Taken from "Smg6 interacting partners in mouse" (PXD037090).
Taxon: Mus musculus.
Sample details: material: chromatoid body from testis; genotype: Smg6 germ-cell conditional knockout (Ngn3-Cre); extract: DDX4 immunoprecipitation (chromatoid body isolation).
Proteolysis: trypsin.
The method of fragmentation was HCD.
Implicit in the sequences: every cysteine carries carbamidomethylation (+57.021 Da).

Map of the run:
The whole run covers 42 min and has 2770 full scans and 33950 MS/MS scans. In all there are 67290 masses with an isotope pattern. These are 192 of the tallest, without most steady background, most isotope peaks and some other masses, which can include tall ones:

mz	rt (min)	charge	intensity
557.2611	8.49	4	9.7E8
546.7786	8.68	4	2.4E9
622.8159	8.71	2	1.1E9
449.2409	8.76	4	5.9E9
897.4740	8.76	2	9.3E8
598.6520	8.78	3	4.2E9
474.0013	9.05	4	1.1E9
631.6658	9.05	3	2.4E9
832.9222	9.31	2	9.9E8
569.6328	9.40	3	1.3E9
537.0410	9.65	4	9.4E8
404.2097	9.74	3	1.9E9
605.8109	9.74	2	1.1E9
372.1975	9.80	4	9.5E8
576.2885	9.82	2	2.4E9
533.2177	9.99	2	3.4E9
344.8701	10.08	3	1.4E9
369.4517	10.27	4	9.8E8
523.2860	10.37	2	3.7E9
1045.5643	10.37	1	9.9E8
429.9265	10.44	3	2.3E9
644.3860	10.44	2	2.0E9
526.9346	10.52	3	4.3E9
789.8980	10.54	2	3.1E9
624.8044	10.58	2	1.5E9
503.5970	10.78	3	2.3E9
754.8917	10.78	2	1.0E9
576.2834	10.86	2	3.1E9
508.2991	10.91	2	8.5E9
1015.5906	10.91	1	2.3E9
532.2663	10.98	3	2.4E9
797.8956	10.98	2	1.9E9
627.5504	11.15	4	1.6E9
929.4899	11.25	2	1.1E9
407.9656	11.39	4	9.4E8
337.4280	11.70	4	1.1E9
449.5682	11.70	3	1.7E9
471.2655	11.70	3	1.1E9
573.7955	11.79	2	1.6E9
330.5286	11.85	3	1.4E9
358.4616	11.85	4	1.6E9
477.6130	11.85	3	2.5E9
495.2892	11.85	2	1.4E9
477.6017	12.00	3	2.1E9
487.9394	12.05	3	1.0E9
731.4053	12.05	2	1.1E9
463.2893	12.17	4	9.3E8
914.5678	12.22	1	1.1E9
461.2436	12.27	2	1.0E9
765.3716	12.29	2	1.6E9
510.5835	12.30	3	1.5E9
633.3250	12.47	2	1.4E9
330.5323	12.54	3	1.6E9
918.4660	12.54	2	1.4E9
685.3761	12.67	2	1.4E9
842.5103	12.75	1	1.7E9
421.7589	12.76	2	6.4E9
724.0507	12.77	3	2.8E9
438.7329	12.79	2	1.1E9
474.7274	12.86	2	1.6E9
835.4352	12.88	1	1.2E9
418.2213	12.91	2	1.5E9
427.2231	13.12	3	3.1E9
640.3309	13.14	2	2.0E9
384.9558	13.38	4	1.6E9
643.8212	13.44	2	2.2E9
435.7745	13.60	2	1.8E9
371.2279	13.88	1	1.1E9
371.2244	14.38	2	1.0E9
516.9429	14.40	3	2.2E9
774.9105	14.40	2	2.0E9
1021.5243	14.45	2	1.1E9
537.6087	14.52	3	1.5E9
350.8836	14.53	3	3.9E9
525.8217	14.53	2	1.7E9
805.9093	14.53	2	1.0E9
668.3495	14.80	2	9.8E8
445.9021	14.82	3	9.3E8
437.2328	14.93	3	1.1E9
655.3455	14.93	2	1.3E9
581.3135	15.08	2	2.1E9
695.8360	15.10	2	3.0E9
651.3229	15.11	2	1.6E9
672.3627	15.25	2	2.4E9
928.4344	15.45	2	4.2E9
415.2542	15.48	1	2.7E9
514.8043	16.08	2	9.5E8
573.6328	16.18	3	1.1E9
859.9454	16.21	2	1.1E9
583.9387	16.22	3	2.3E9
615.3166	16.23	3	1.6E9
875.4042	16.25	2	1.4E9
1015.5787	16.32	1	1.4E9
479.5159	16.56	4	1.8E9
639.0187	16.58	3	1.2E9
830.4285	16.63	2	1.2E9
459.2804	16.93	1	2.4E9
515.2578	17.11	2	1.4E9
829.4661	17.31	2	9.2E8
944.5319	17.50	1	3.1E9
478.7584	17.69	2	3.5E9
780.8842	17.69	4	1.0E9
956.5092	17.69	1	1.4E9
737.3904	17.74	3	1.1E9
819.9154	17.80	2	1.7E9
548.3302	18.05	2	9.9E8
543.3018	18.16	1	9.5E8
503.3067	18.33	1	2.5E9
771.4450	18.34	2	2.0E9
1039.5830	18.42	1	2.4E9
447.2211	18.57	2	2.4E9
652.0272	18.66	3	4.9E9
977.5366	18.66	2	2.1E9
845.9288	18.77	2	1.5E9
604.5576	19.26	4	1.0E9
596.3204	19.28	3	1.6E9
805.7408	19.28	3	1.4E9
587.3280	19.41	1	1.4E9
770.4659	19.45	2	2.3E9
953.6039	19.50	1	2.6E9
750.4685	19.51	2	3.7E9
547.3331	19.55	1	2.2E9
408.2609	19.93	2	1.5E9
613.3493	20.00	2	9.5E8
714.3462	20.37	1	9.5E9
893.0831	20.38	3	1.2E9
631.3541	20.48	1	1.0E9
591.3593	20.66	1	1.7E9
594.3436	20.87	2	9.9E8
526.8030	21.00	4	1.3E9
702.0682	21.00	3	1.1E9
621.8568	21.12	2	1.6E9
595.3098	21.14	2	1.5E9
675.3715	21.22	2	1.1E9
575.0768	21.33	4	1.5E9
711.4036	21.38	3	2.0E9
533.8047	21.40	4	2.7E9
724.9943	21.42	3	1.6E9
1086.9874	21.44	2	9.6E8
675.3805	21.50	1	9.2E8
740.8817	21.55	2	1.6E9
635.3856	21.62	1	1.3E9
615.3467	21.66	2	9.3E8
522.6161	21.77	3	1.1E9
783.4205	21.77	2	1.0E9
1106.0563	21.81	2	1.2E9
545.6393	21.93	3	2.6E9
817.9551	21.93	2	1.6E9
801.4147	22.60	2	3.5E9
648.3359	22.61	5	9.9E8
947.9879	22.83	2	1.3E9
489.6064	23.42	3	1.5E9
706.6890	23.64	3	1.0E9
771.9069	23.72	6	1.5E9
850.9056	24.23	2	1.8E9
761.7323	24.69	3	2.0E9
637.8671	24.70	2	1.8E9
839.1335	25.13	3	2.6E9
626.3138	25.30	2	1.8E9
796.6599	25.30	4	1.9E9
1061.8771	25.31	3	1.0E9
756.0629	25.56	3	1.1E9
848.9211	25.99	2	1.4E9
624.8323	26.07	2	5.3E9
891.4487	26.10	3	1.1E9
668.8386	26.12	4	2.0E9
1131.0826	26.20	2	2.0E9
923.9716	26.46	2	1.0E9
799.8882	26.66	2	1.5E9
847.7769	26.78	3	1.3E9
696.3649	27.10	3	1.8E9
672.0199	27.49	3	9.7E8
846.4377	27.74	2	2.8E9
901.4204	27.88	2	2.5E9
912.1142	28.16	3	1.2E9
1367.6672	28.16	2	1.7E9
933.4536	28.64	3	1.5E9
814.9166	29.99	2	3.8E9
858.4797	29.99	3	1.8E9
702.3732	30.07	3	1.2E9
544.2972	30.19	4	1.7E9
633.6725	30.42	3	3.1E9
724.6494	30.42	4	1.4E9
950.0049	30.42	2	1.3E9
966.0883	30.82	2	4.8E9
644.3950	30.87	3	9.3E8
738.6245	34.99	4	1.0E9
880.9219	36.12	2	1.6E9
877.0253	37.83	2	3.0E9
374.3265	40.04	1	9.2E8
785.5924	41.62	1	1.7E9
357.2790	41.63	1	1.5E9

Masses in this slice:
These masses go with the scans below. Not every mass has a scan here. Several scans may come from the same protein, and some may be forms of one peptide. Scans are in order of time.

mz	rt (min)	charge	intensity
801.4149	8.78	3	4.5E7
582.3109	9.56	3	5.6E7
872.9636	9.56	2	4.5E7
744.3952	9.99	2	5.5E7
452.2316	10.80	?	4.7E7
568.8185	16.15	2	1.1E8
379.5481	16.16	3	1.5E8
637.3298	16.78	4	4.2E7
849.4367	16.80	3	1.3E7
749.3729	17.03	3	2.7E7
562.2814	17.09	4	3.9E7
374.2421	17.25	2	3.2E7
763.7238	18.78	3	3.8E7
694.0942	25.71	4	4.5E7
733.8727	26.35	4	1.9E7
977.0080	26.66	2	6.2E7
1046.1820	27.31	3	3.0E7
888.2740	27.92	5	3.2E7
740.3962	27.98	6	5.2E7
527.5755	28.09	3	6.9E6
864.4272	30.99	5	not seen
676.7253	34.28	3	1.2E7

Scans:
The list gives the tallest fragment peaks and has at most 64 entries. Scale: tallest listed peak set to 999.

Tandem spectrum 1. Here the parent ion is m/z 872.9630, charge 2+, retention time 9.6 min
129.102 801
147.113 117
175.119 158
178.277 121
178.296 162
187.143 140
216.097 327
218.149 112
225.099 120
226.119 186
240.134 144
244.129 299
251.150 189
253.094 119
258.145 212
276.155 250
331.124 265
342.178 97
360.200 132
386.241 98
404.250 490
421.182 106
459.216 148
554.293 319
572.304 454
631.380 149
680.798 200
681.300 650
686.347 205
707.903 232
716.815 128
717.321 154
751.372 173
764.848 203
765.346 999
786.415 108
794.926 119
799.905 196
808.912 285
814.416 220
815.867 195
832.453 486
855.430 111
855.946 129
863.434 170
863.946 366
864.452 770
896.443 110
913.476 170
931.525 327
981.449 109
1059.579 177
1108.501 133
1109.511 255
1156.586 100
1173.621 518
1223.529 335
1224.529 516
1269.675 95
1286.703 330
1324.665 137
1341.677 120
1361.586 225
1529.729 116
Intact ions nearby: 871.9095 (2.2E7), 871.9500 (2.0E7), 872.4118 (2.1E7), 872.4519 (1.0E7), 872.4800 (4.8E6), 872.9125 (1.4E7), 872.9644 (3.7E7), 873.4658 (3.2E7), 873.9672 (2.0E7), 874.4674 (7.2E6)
Ranked matches:
1. SQDKLNQVSNNIKEK | confident
Assigned peaks:
y1-H2O: 129.10
y1: 147.11
b2: 216.10
int(DK): 244.13
y2-H2O: 258.15
y2: 276.16
b3: 331.12
int(NQV): 342.18
y3-H2O: 386.24
y3: 404.25
b4: 459.22
b5-H2O: 554.29
b5: 572.30
y5: 631.38
b6: 686.35
y12 2+: 707.90
b14 2+: 799.91
y7: 832.45
prec-NH3 2+: 864.45
b8-NH3: 896.44
b8: 913.48
y8: 931.53
y9: 1059.58
y10-NH3: 1156.59
y10: 1173.62
y11-NH3: 1269.68
y11: 1286.70
b12: 1341.68
Another precursor seems to contribute: ITPAHDQNDYEVGQR (2+, m/z 871.91): y1 175.12, y3 360.20, y6 751.37, y9 1108.50, y10 1223.53

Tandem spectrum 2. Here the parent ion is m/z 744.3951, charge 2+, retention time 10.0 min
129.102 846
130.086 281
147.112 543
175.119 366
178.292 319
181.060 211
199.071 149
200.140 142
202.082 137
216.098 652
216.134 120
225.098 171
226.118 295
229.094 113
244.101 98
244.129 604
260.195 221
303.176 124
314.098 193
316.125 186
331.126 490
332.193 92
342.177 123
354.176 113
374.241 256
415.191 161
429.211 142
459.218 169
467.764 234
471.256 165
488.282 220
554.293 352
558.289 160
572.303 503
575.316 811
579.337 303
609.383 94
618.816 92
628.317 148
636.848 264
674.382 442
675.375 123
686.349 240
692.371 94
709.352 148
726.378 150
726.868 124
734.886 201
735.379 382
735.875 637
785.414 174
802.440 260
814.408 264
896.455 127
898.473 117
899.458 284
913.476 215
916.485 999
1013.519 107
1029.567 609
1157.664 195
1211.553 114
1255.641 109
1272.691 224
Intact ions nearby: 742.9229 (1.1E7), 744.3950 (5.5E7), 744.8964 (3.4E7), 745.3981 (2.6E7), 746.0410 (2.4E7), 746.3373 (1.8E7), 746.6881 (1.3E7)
Relative to scan 1, this peptide measures about 257.14 Da lighter. Shared peaks include scan 1's b2, b3, b4, b5, b6, b8 and y1. Moved by the same mass: scan 1's y5 to 374.24 (y3 here), y7 to 575.32 (y5 here), y8 to 674.38 (y6 here), y9 to 802.44 (y7 here), y10 to 916.49 (y8 here).
Ranked matches:
1. SQDKLNQVSNNIK | confident
Assigned peaks:
y1-H2O: 129.10
y1-NH3: 130.09
y1: 147.11
b2-NH3: 199.07
int(SN): 202.08
b2: 216.10
int(DK-CO): 216.13
int(NN): 229.09
int(DK): 244.13
y2: 260.20
b3-NH3: 314.10
int(SNN): 316.13
b3: 331.13
int(NQV): 342.18
y3: 374.24
int(VSNN): 415.19
int(NQVS): 429.21
b4: 459.22
y4-NH3: 471.26
y4: 488.28
b5-H2O: 554.29
y5-NH3: 558.29
b5: 572.30
y5: 575.32
y10 2+: 579.34
y11 2+: 636.85
y6: 674.38
b6: 686.35
y12-NH3 2+: 692.37
prec-H2O 2+: 735.38
prec-NH3 2+: 735.88
y7-NH3: 785.41
y7: 802.44
b7: 814.41
b8-NH3: 896.46
y8-H2O: 898.47
y8-NH3: 899.46
b8: 913.48
y8: 916.49
y9: 1029.57
y10: 1157.66
b11-NH3: 1211.55
y11: 1272.69

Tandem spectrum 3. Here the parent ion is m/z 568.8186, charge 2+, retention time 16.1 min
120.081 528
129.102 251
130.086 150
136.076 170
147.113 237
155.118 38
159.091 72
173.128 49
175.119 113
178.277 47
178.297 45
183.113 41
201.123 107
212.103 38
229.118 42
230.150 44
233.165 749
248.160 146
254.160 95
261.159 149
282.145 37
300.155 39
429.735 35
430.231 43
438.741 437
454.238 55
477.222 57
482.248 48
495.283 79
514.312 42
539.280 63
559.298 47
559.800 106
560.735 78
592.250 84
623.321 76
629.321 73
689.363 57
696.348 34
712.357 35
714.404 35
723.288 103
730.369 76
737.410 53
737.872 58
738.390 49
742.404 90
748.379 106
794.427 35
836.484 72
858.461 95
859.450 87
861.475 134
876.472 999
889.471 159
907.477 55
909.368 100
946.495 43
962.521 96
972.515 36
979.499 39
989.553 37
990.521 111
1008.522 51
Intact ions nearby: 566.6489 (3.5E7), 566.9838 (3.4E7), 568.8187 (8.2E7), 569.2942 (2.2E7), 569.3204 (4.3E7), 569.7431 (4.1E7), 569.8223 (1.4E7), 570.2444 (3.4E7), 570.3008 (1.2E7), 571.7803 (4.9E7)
Ranked matches:
1. FLPRPMFTK | confident
Assigned peaks:
immonium F: 120.08
y1-H2O: 129.10
y1-NH3: 130.09
y1: 147.11
y2-H2O: 230.15
a2: 233.17
y2: 248.16
int(PR): 254.16
b2: 261.16
y7-H2O 2+: 429.74
y7-NH3 2+: 430.23
y7 2+: 438.74
y8 2+: 495.28
b4: 514.31
y5: 623.32
int(PRPMF): 629.32
int(PRPMFT): 730.37
b6: 742.40
y7-H2O: 858.46
y7-NH3: 859.45
a7: 861.48
y7: 876.47
b7: 889.47
a8: 962.52
b8-H2O: 972.52
y8: 989.55
b8: 990.52
Another precursor seems to contribute: QTWMDNMGR (2+, m/z 569.74): y1 175.12, y4 477.22, y5 592.25, y6 723.29, y7 909.37

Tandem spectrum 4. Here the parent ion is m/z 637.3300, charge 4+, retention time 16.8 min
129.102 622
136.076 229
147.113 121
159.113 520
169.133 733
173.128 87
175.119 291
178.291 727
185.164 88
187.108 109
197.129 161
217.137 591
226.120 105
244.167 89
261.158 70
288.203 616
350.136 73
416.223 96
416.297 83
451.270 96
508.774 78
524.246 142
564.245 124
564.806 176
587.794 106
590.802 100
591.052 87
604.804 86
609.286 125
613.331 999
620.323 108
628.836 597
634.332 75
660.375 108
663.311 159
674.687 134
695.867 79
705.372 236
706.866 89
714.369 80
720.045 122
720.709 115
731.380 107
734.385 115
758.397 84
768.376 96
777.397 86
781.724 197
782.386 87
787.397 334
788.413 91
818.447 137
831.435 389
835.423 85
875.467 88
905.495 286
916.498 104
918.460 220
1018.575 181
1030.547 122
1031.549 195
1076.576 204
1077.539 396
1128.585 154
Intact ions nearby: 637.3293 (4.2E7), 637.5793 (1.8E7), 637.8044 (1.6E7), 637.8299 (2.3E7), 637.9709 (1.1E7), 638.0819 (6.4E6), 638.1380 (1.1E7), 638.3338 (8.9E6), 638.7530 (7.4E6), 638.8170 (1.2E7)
Ranked matches:
1. IMPEEHAVLVSDPPLSPTSNREK | probable
Assigned peaks:
y1-H2O: 129.10
y1: 147.11
a2: 217.14
y7 2+: 416.22
int(PEEHA): 564.25
y10 2+: 564.81
y11 2+: 613.33
int(PEEHAV): 663.31
y13 2+: 714.37
y6: 734.39
y7: 831.44
y17 2+: 905.50
y8: 918.46
y9: 1031.55
y10: 1128.59

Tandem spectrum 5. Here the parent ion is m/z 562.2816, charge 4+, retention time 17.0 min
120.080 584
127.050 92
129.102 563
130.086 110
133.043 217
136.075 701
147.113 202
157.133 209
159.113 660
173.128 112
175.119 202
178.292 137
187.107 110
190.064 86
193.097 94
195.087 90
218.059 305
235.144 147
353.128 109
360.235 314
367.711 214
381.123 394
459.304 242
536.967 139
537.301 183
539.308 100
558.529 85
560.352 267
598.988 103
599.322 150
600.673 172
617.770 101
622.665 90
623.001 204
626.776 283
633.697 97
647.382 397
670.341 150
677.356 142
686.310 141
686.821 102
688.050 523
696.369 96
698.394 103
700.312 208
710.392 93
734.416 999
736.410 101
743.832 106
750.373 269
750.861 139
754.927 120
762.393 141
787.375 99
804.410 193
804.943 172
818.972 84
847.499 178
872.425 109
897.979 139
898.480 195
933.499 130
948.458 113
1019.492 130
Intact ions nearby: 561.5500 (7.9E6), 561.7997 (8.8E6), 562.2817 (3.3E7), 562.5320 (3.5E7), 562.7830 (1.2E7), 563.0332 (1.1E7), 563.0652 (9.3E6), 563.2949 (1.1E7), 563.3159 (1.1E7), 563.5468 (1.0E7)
Ranked matches:
1. CGYAGEPRPTYFISSTVGKR | confident
Assigned peaks:
immonium F: 120.08
a1: 133.04
immonium Y: 136.08
y1: 175.12
a2: 190.06
b2: 218.06
a3: 353.13
y3: 360.24
y7 2+: 367.71
b3: 381.12
y4: 459.30
y14 3+: 536.97
y14 3+ isotope: 537.30
y5: 560.35
y16 3+: 598.99
y16 3+ isotope: 599.32
b11-H2O 2+: 617.77
y17 3+: 622.67
b11 2+: 626.78
y6: 647.38
b12 2+: 700.31
y7: 734.42
int(PRPTYF): 762.39
y14 2+: 804.94
y8: 847.50
y16 2+: 897.98
y16 2+ isotope: 898.48
y17 2+: 933.50

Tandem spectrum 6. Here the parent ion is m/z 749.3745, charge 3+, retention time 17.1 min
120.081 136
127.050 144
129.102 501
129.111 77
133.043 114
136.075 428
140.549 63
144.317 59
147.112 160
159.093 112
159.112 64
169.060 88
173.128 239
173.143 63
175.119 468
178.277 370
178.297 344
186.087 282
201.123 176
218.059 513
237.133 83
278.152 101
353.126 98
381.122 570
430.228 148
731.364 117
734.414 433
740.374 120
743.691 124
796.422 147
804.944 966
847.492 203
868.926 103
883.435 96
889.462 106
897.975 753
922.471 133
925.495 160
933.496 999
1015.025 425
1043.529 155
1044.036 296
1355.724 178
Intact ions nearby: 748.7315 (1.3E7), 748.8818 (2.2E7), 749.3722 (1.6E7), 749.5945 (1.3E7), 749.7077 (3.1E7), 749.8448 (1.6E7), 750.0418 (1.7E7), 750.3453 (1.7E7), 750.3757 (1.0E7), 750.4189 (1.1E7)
Same neutral mass as scan 5, at another charge and at about the same time. Shared peaks include scan 5's b2, b3, y1, y7, y8, y14 2+, y16 2+ and y17 2+.
Ranked matches:
1. CGYAGEPRPTYFISSTVGKR | probable
Assigned peaks:
immonium F: 120.08
a1: 133.04
immonium Y: 136.08
int(IS-CO): 173.13
y1: 175.12
int(IS): 201.12
b2: 218.06
a3: 353.13
b3: 381.12
y7: 734.41
prec-NH3 3+: 743.69
y14-NH3 2+: 796.42
y14 2+: 804.94
y8: 847.49
y16-NH3 2+: 889.46
y16 2+: 897.98
y17 2+: 933.50
y18 2+: 1015.03
y19 2+: 1043.53
y19 2+ isotope: 1044.04
y12: 1355.72

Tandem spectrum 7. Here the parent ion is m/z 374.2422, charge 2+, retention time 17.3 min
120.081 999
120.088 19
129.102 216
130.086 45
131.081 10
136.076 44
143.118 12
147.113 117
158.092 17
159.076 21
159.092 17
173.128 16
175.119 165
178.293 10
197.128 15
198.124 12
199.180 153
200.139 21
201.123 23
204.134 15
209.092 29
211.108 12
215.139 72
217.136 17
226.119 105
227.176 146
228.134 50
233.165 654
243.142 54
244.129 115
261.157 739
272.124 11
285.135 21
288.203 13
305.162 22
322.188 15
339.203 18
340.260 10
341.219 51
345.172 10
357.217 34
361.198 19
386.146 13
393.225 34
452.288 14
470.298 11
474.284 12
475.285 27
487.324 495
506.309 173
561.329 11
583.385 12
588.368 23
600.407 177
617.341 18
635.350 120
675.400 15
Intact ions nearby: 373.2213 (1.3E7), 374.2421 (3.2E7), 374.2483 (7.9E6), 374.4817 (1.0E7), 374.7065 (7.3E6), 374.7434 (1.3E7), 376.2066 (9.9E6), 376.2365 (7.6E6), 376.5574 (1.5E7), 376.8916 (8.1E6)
Ranked matches:
1. FLLGLGK | unlikely
Assigned peaks:
immonium F: 120.08
y1-H2O: 129.10
y1-NH3: 130.09
y1: 147.11
int(LL-CO): 199.18
y2: 204.13
int(LL): 227.18
int(GLG): 228.13
a2: 233.17
b2: 261.16
int(LGLG): 341.22
y4-NH3: 357.22
y5-NH3: 470.30
y5: 487.32
y6-NH3: 583.39
y6: 600.41

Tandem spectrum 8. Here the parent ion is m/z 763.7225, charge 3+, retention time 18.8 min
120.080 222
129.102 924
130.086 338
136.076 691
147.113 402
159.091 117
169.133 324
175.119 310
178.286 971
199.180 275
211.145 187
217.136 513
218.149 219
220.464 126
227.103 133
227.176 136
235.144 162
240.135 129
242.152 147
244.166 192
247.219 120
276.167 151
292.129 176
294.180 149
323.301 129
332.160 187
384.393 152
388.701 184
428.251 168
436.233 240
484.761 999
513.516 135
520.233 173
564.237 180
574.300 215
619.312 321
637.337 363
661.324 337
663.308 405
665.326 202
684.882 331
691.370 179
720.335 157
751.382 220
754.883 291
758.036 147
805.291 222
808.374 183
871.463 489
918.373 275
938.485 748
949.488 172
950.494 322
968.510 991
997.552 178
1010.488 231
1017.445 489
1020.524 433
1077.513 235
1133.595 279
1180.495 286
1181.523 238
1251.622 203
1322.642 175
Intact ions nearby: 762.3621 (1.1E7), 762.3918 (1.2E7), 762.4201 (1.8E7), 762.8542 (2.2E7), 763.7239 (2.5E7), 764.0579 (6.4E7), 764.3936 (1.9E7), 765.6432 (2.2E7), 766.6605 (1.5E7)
Compared with scan 4, the neutral mass is about 257.15 Da lighter. Shifted by that mass, divided by the ion's charge: scan 4's y7 to 574.30 (y5 here), y8 to 661.32 (y6 here), y10 2+ to 436.23 (y8 2+ here), y11 2+ to 484.76 (y9 2+ here).
Ranked matches:
1. IMPEEHAVLVSDPPLSPTSNR | probable
Assigned peaks:
y1: 175.12
a2: 217.14
y8 2+: 436.23
y9 2+: 484.76
int(PEEHA): 564.24
y5: 574.30
y6: 661.32
int(PEEHAV): 663.31
prec-NH3 3+: 758.04
b7: 808.37
y8: 871.46
y9-H2O: 950.49
y9: 968.51
b9: 1020.52
y12-H2O: 1251.62

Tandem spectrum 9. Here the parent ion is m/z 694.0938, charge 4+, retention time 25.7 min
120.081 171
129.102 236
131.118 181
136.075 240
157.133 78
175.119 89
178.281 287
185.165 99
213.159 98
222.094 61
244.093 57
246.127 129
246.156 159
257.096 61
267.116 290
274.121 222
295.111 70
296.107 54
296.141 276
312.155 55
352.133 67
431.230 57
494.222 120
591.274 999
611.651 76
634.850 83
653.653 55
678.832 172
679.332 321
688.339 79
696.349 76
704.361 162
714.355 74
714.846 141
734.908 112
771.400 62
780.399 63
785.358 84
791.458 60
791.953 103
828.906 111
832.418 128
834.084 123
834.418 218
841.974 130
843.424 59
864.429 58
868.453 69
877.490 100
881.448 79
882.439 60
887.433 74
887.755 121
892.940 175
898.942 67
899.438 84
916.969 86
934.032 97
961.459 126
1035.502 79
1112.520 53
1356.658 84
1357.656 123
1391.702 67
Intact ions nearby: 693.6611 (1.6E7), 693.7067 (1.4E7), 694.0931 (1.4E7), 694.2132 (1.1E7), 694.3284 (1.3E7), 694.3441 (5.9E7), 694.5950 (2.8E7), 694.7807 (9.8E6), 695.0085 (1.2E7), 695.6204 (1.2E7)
Ranked matches:
1. LCYNADFEKLKPGYLEQLPGMMR | probable
Assigned peaks:
immonium F: 120.08
immonium Y: 136.08
y1: 175.12
a2: 246.13
b2: 274.12
y5 2+: 296.14
int(PGYL): 431.23
y4: 494.22
y5: 591.27
y12 2+: 696.35
y6: 704.36
y7: 832.42
y21 3+: 834.08
y21 3+ isotope: 834.42
y22 3+: 887.43
y8: 961.46
b17 2+: 1035.50

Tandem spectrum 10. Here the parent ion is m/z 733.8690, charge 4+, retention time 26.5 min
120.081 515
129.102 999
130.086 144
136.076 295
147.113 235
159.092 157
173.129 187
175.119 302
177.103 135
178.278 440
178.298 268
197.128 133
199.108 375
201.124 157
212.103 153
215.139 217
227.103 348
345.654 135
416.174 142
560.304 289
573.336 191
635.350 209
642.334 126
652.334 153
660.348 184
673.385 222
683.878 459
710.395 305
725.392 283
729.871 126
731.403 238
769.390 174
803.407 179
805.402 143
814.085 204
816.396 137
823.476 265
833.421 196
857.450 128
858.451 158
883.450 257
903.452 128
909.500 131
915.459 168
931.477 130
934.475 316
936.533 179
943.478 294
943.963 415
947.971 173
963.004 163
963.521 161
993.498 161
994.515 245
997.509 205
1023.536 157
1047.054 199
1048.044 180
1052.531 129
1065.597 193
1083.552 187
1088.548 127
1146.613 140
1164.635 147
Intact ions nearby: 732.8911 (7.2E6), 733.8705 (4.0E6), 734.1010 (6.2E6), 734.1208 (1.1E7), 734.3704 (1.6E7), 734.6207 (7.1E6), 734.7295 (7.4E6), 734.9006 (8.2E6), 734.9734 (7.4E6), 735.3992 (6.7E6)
Ranked matches: no confident match

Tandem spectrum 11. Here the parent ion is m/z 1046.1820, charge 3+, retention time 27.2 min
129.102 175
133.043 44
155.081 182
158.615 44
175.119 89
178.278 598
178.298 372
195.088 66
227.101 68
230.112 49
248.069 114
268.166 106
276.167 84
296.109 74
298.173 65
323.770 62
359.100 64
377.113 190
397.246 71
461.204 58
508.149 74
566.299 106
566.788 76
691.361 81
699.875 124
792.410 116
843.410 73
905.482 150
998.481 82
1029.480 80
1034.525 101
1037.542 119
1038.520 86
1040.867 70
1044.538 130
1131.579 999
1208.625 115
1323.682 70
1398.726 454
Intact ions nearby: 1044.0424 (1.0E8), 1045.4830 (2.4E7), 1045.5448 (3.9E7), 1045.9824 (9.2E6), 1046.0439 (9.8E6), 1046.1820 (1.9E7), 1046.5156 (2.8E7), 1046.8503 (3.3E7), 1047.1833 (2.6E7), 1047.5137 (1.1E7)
Ranked matches:
1. CSEMLFKPSLVGCTQPGLPELTATCLAR | probable
Assigned peaks:
a1: 133.04
int(PG): 155.08
y1: 175.12
int(PE): 227.10
int(TQ): 230.11
b2: 248.07
int(PGL): 268.17
int(FK): 276.17
int(PSL): 298.17
b3-H2O: 359.10
b3: 377.11
int(PSLV): 397.25
int(SEML): 461.20
b4: 508.15
y10 2+: 566.30
y6: 691.36
y13 2+: 699.88
y7: 792.41
y8: 905.48
y9: 1034.53
y10: 1131.58
y13: 1398.73

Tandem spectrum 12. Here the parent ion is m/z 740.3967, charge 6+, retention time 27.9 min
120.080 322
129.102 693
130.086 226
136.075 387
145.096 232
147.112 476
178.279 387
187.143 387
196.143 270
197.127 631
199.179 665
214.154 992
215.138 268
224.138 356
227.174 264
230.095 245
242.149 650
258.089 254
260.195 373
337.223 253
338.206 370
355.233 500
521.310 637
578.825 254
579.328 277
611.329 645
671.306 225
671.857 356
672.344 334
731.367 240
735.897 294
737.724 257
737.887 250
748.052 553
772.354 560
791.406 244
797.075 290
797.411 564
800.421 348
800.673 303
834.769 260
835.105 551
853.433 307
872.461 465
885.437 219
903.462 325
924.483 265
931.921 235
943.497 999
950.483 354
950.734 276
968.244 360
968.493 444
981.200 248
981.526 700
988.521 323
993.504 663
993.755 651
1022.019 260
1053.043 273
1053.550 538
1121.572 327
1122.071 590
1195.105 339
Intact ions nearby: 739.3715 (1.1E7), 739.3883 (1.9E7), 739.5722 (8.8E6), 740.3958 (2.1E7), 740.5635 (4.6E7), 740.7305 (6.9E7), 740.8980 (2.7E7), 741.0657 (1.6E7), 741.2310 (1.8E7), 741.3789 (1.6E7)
Ranked matches:
1. QLLLTADDRVNPCIGGVILFHETLYQKADDGRPFPQVIK | probable
Assigned peaks:
immonium F: 120.08
y1-H2O: 129.10
y1-NH3: 130.09
immonium Y: 136.08
y1: 147.11
int(LT-CO): 187.14
int(LT-H2O): 197.13
int(LL-CO): 199.18
a2: 214.15
int(LT): 215.14
b2-H2O: 224.14
int(LL): 227.17
int(PC-CO): 230.10
b2: 242.15
int(PC): 258.09
y2: 260.20
b3-H2O: 337.22
b3-NH3: 338.21
b3: 355.23
y9 2+: 521.31
y10 2+: 578.83
y10 2+ isotope: 579.33
b11-H2O 2+: 611.33
y12 2+: 671.86
y13 2+: 735.90
y19 3+: 748.05
y14-NH3 2+: 791.41
y20 3+: 797.08
y20 3+ isotope: 797.41
y21 3+: 834.77
y21 3+ isotope: 835.11
b8-NH3: 853.43
y22 3+: 872.46
b17-NH3 2+: 903.46
y24 3+: 924.48
y25 3+: 943.50
b18 2+: 968.49
y26 3+: 981.20
y26 3+ isotope: 981.53
y17 2+: 988.52
y18 2+: 1053.04
y18 2+ isotope: 1053.55
y19 2+: 1121.57
y19 2+ isotope: 1122.07
y20 2+: 1195.11

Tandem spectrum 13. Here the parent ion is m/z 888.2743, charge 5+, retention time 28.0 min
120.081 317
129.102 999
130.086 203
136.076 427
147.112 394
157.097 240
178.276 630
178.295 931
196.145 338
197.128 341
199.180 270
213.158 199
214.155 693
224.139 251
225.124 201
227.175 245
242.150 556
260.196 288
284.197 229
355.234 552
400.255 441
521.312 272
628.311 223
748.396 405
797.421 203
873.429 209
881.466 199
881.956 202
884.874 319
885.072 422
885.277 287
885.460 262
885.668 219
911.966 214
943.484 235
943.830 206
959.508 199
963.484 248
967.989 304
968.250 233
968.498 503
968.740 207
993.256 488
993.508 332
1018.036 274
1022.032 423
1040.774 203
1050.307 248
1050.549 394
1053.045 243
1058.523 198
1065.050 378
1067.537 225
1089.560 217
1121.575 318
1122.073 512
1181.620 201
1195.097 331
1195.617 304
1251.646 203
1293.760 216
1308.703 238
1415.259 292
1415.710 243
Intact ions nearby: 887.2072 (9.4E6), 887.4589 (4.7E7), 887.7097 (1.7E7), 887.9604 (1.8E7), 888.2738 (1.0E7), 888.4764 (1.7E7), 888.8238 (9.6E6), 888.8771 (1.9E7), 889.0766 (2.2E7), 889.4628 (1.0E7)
Same neutral mass as scan 12, in a different charge state and at about the same time. The peaks in common include that scan's b2, b3, y1, y2, y9 2+, y18 2+ and y19 2+.
Ranked matches:
1. QLLLTADDRVNPCIGGVILFHETLYQKADDGRPFPQVIK | probable
Assigned peaks:
immonium F: 120.08
y1-H2O: 129.10
y1-NH3: 130.09
immonium Y: 136.08
y1: 147.11
a2: 214.16
b2-H2O: 224.14
b2-NH3: 225.12
b2: 242.15
y2: 260.20
b3: 355.23
y9 2+: 521.31
y15 2+: 881.47
prec-NH3 5+: 884.87
prec-NH3 5+ isotope: 885.07
prec-NH3 5+ 2nd isotope: 885.28
b17 2+: 911.97
b18-H2O 2+: 959.51
y18 2+: 1053.05
y19 2+: 1121.58
y19 2+ isotope: 1122.07
y21 2+: 1251.65

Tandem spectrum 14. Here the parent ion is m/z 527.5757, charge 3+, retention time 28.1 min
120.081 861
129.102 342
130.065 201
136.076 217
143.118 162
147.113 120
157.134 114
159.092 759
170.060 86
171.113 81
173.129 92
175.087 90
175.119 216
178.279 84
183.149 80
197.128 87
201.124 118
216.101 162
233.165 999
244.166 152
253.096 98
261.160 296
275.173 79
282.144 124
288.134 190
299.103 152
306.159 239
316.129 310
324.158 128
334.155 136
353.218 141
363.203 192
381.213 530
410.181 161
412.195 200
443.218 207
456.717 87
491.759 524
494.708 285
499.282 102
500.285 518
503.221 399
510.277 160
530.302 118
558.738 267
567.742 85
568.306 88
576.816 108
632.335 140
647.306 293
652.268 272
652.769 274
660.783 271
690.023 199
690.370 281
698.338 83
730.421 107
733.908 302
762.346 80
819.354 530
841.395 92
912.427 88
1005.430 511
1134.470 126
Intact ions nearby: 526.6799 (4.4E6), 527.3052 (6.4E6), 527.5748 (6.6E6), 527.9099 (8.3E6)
Ranked matches:
1. LFWEWGDGFHMR | confident
Assigned peaks:
immonium F: 120.08
immonium W: 159.09
y1: 175.12
a2: 233.17
b2: 261.16
int(WE-CO): 288.13
y2: 306.16
int(WE): 316.13
y5 2+: 324.16
int(FW): 334.16
y7 2+: 410.18
y3: 443.22
y8-NH3 2+: 494.71
y8 2+: 503.22
y9-H2O 2+: 558.74
y9 2+: 567.74
y5: 647.31
y10-NH3 2+: 652.27
y10-NH3 2+ isotope: 652.77
y10 2+: 660.78
y7: 819.35
y8: 1005.43
y9: 1134.47

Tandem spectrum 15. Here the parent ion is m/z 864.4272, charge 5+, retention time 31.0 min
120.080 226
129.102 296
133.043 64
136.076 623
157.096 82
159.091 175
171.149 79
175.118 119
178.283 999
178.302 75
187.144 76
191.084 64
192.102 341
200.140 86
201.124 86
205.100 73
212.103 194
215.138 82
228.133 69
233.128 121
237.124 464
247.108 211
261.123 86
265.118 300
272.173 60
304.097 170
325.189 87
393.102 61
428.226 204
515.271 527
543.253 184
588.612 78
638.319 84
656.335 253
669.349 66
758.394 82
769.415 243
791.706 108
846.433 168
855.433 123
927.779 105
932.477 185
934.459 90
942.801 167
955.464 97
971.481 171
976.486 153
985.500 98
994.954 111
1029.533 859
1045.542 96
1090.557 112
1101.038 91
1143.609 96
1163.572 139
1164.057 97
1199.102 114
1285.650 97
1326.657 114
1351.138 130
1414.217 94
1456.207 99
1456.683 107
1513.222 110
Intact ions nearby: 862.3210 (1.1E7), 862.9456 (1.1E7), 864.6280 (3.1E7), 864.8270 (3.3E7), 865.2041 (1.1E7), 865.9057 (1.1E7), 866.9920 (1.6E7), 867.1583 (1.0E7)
Ranked matches:
1. YTMGDAPDYDQSQWLNEKFKLGLDFPNLPYLIDGSHK with an M+2 precursor | possible
Assigned peaks:
immonium F: 120.08
y1-H2O: 129.10
immonium Y: 136.08
immonium W: 159.09
int(LN-CO): 200.14
int(PN): 212.10
int(LN): 228.13
int(PY-CO): 233.13
a2: 237.12
b2-H2O: 247.11
int(PY): 261.12
b2: 265.12
int(MGD): 304.10
int(PNL): 325.19
y4: 428.23
y9 2+: 515.27
y5: 543.25
y6-H2O: 638.32
y6: 656.34
y7: 769.42
y8: 932.48
y9: 1029.53
b23 2+: 1351.14
y24-NH3 2+: 1414.22

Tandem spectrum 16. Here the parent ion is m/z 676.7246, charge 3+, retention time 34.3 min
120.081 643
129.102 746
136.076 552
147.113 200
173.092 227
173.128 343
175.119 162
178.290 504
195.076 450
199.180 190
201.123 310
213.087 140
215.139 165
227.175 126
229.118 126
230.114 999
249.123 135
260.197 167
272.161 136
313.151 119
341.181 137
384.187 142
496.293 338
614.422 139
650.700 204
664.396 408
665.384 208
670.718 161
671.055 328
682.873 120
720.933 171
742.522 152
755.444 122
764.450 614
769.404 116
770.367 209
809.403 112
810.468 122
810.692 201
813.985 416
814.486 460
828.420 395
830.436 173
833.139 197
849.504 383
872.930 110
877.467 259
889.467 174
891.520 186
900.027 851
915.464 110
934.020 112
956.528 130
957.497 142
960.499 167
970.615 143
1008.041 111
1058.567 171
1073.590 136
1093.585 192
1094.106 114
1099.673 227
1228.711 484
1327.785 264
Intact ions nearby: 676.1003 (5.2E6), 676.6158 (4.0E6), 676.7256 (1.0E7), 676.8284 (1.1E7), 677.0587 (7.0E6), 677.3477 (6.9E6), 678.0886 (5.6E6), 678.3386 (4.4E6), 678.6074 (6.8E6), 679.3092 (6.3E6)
Ranked matches:
1. TQTAVSIVEEDLKLLQLK | confident
Assigned peaks:
y1-H2O: 129.10
y1: 147.11
int(TA): 173.09
int(SI-CO): 173.13
int(LL-CO): 199.18
int(SI): 201.12
b2-NH3: 213.09
int(LL): 227.18
int(VE): 229.12
b2: 230.11
y2: 260.20
int(TAV): 272.16
b3-H2O: 313.15
b4-H2O: 384.19
y5: 614.42
y11 2+: 664.40
prec-H2O 3+: 670.72
prec-NH3 3+: 671.06
y12 2+: 720.93
y6: 742.52
y13-H2O 2+: 755.44
y13 2+: 764.45
y14 2+: 813.99
y14 2+ isotope: 814.49
y15 2+: 849.50
y16-NH3 2+: 891.52
y16 2+: 900.03
y8: 970.62
y9: 1099.67
y10: 1228.71
y11: 1327.79

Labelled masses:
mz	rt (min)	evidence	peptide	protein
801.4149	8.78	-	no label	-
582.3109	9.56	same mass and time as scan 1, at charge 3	SQDKLNQVSNNIKEK	Hsd17b12
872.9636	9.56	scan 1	SQDKLNQVSNNIKEK	Hsd17b12
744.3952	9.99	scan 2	SQDKLNQVSNNIK	Hsd17b12
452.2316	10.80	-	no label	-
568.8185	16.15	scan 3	FLPRPMFTK	Gstm7
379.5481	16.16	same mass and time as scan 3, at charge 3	FLPRPMFTK	Gstm7
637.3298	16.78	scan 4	IMPEEHAVLVSDPPLSPTSNREK	Actl7b
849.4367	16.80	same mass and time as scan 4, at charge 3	IMPEEHAVLVSDPPLSPTSNREK	Actl7b
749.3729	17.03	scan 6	CGYAGEPRPTYFISSTVGKR	Actl7b
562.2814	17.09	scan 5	CGYAGEPRPTYFISSTVGKR	Actl7b
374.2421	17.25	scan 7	FLLGLGK (only a guess)	Cmtr1, if the peptide is right
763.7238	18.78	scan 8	IMPEEHAVLVSDPPLSPTSNR	Actl7b
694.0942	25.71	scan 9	LCYNADFEKLKPGYLEQLPGMMR	Gstm7
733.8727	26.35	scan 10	no label	-
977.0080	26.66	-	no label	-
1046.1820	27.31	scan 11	CSEMLFKPSLVGCTQPGLPELTATCLAR	Actl7b
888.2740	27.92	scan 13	QLLLTADDRVNPCIGGVILFHETLYQKADDGRPFPQVIK	Aldoa
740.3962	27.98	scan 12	QLLLTADDRVNPCIGGVILFHETLYQKADDGRPFPQVIK	Aldoa
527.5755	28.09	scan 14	LFWEWGDGFHMR	Cmtr1
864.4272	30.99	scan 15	YTMGDAPDYDQSQWLNEKFKLGLDFPNLPYLIDGSHK with an M+2 precursor (uncertain)	Gstm7, if the peptide is right
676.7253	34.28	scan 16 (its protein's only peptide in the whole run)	TQTAVSIVEEDLKLLQLK	Mia3 (rests on one peptide)

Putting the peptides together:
- Scans 1 and 2: 2 peptides of Very-long-chain 3-oxoacyl-CoA reductase (Hsd17b12, O70503). These scans cover residues 83-97 of its 312 residues.
- Scans 3 and 9: 2 peptides of Glutathione S-transferase Mu 7 (Gstm7, Q80W21). These scans cover residues 114-136 and 203-211 of its 218 residues. Scan 15 may belong here too.
- Scans 4, 5, 6, 8 and 11: 4 peptides of Actin-like protein 7B (Actl7b, Q9QY83). These scans cover residues 65-84, 143-165 and 301-328 of its 418 residues.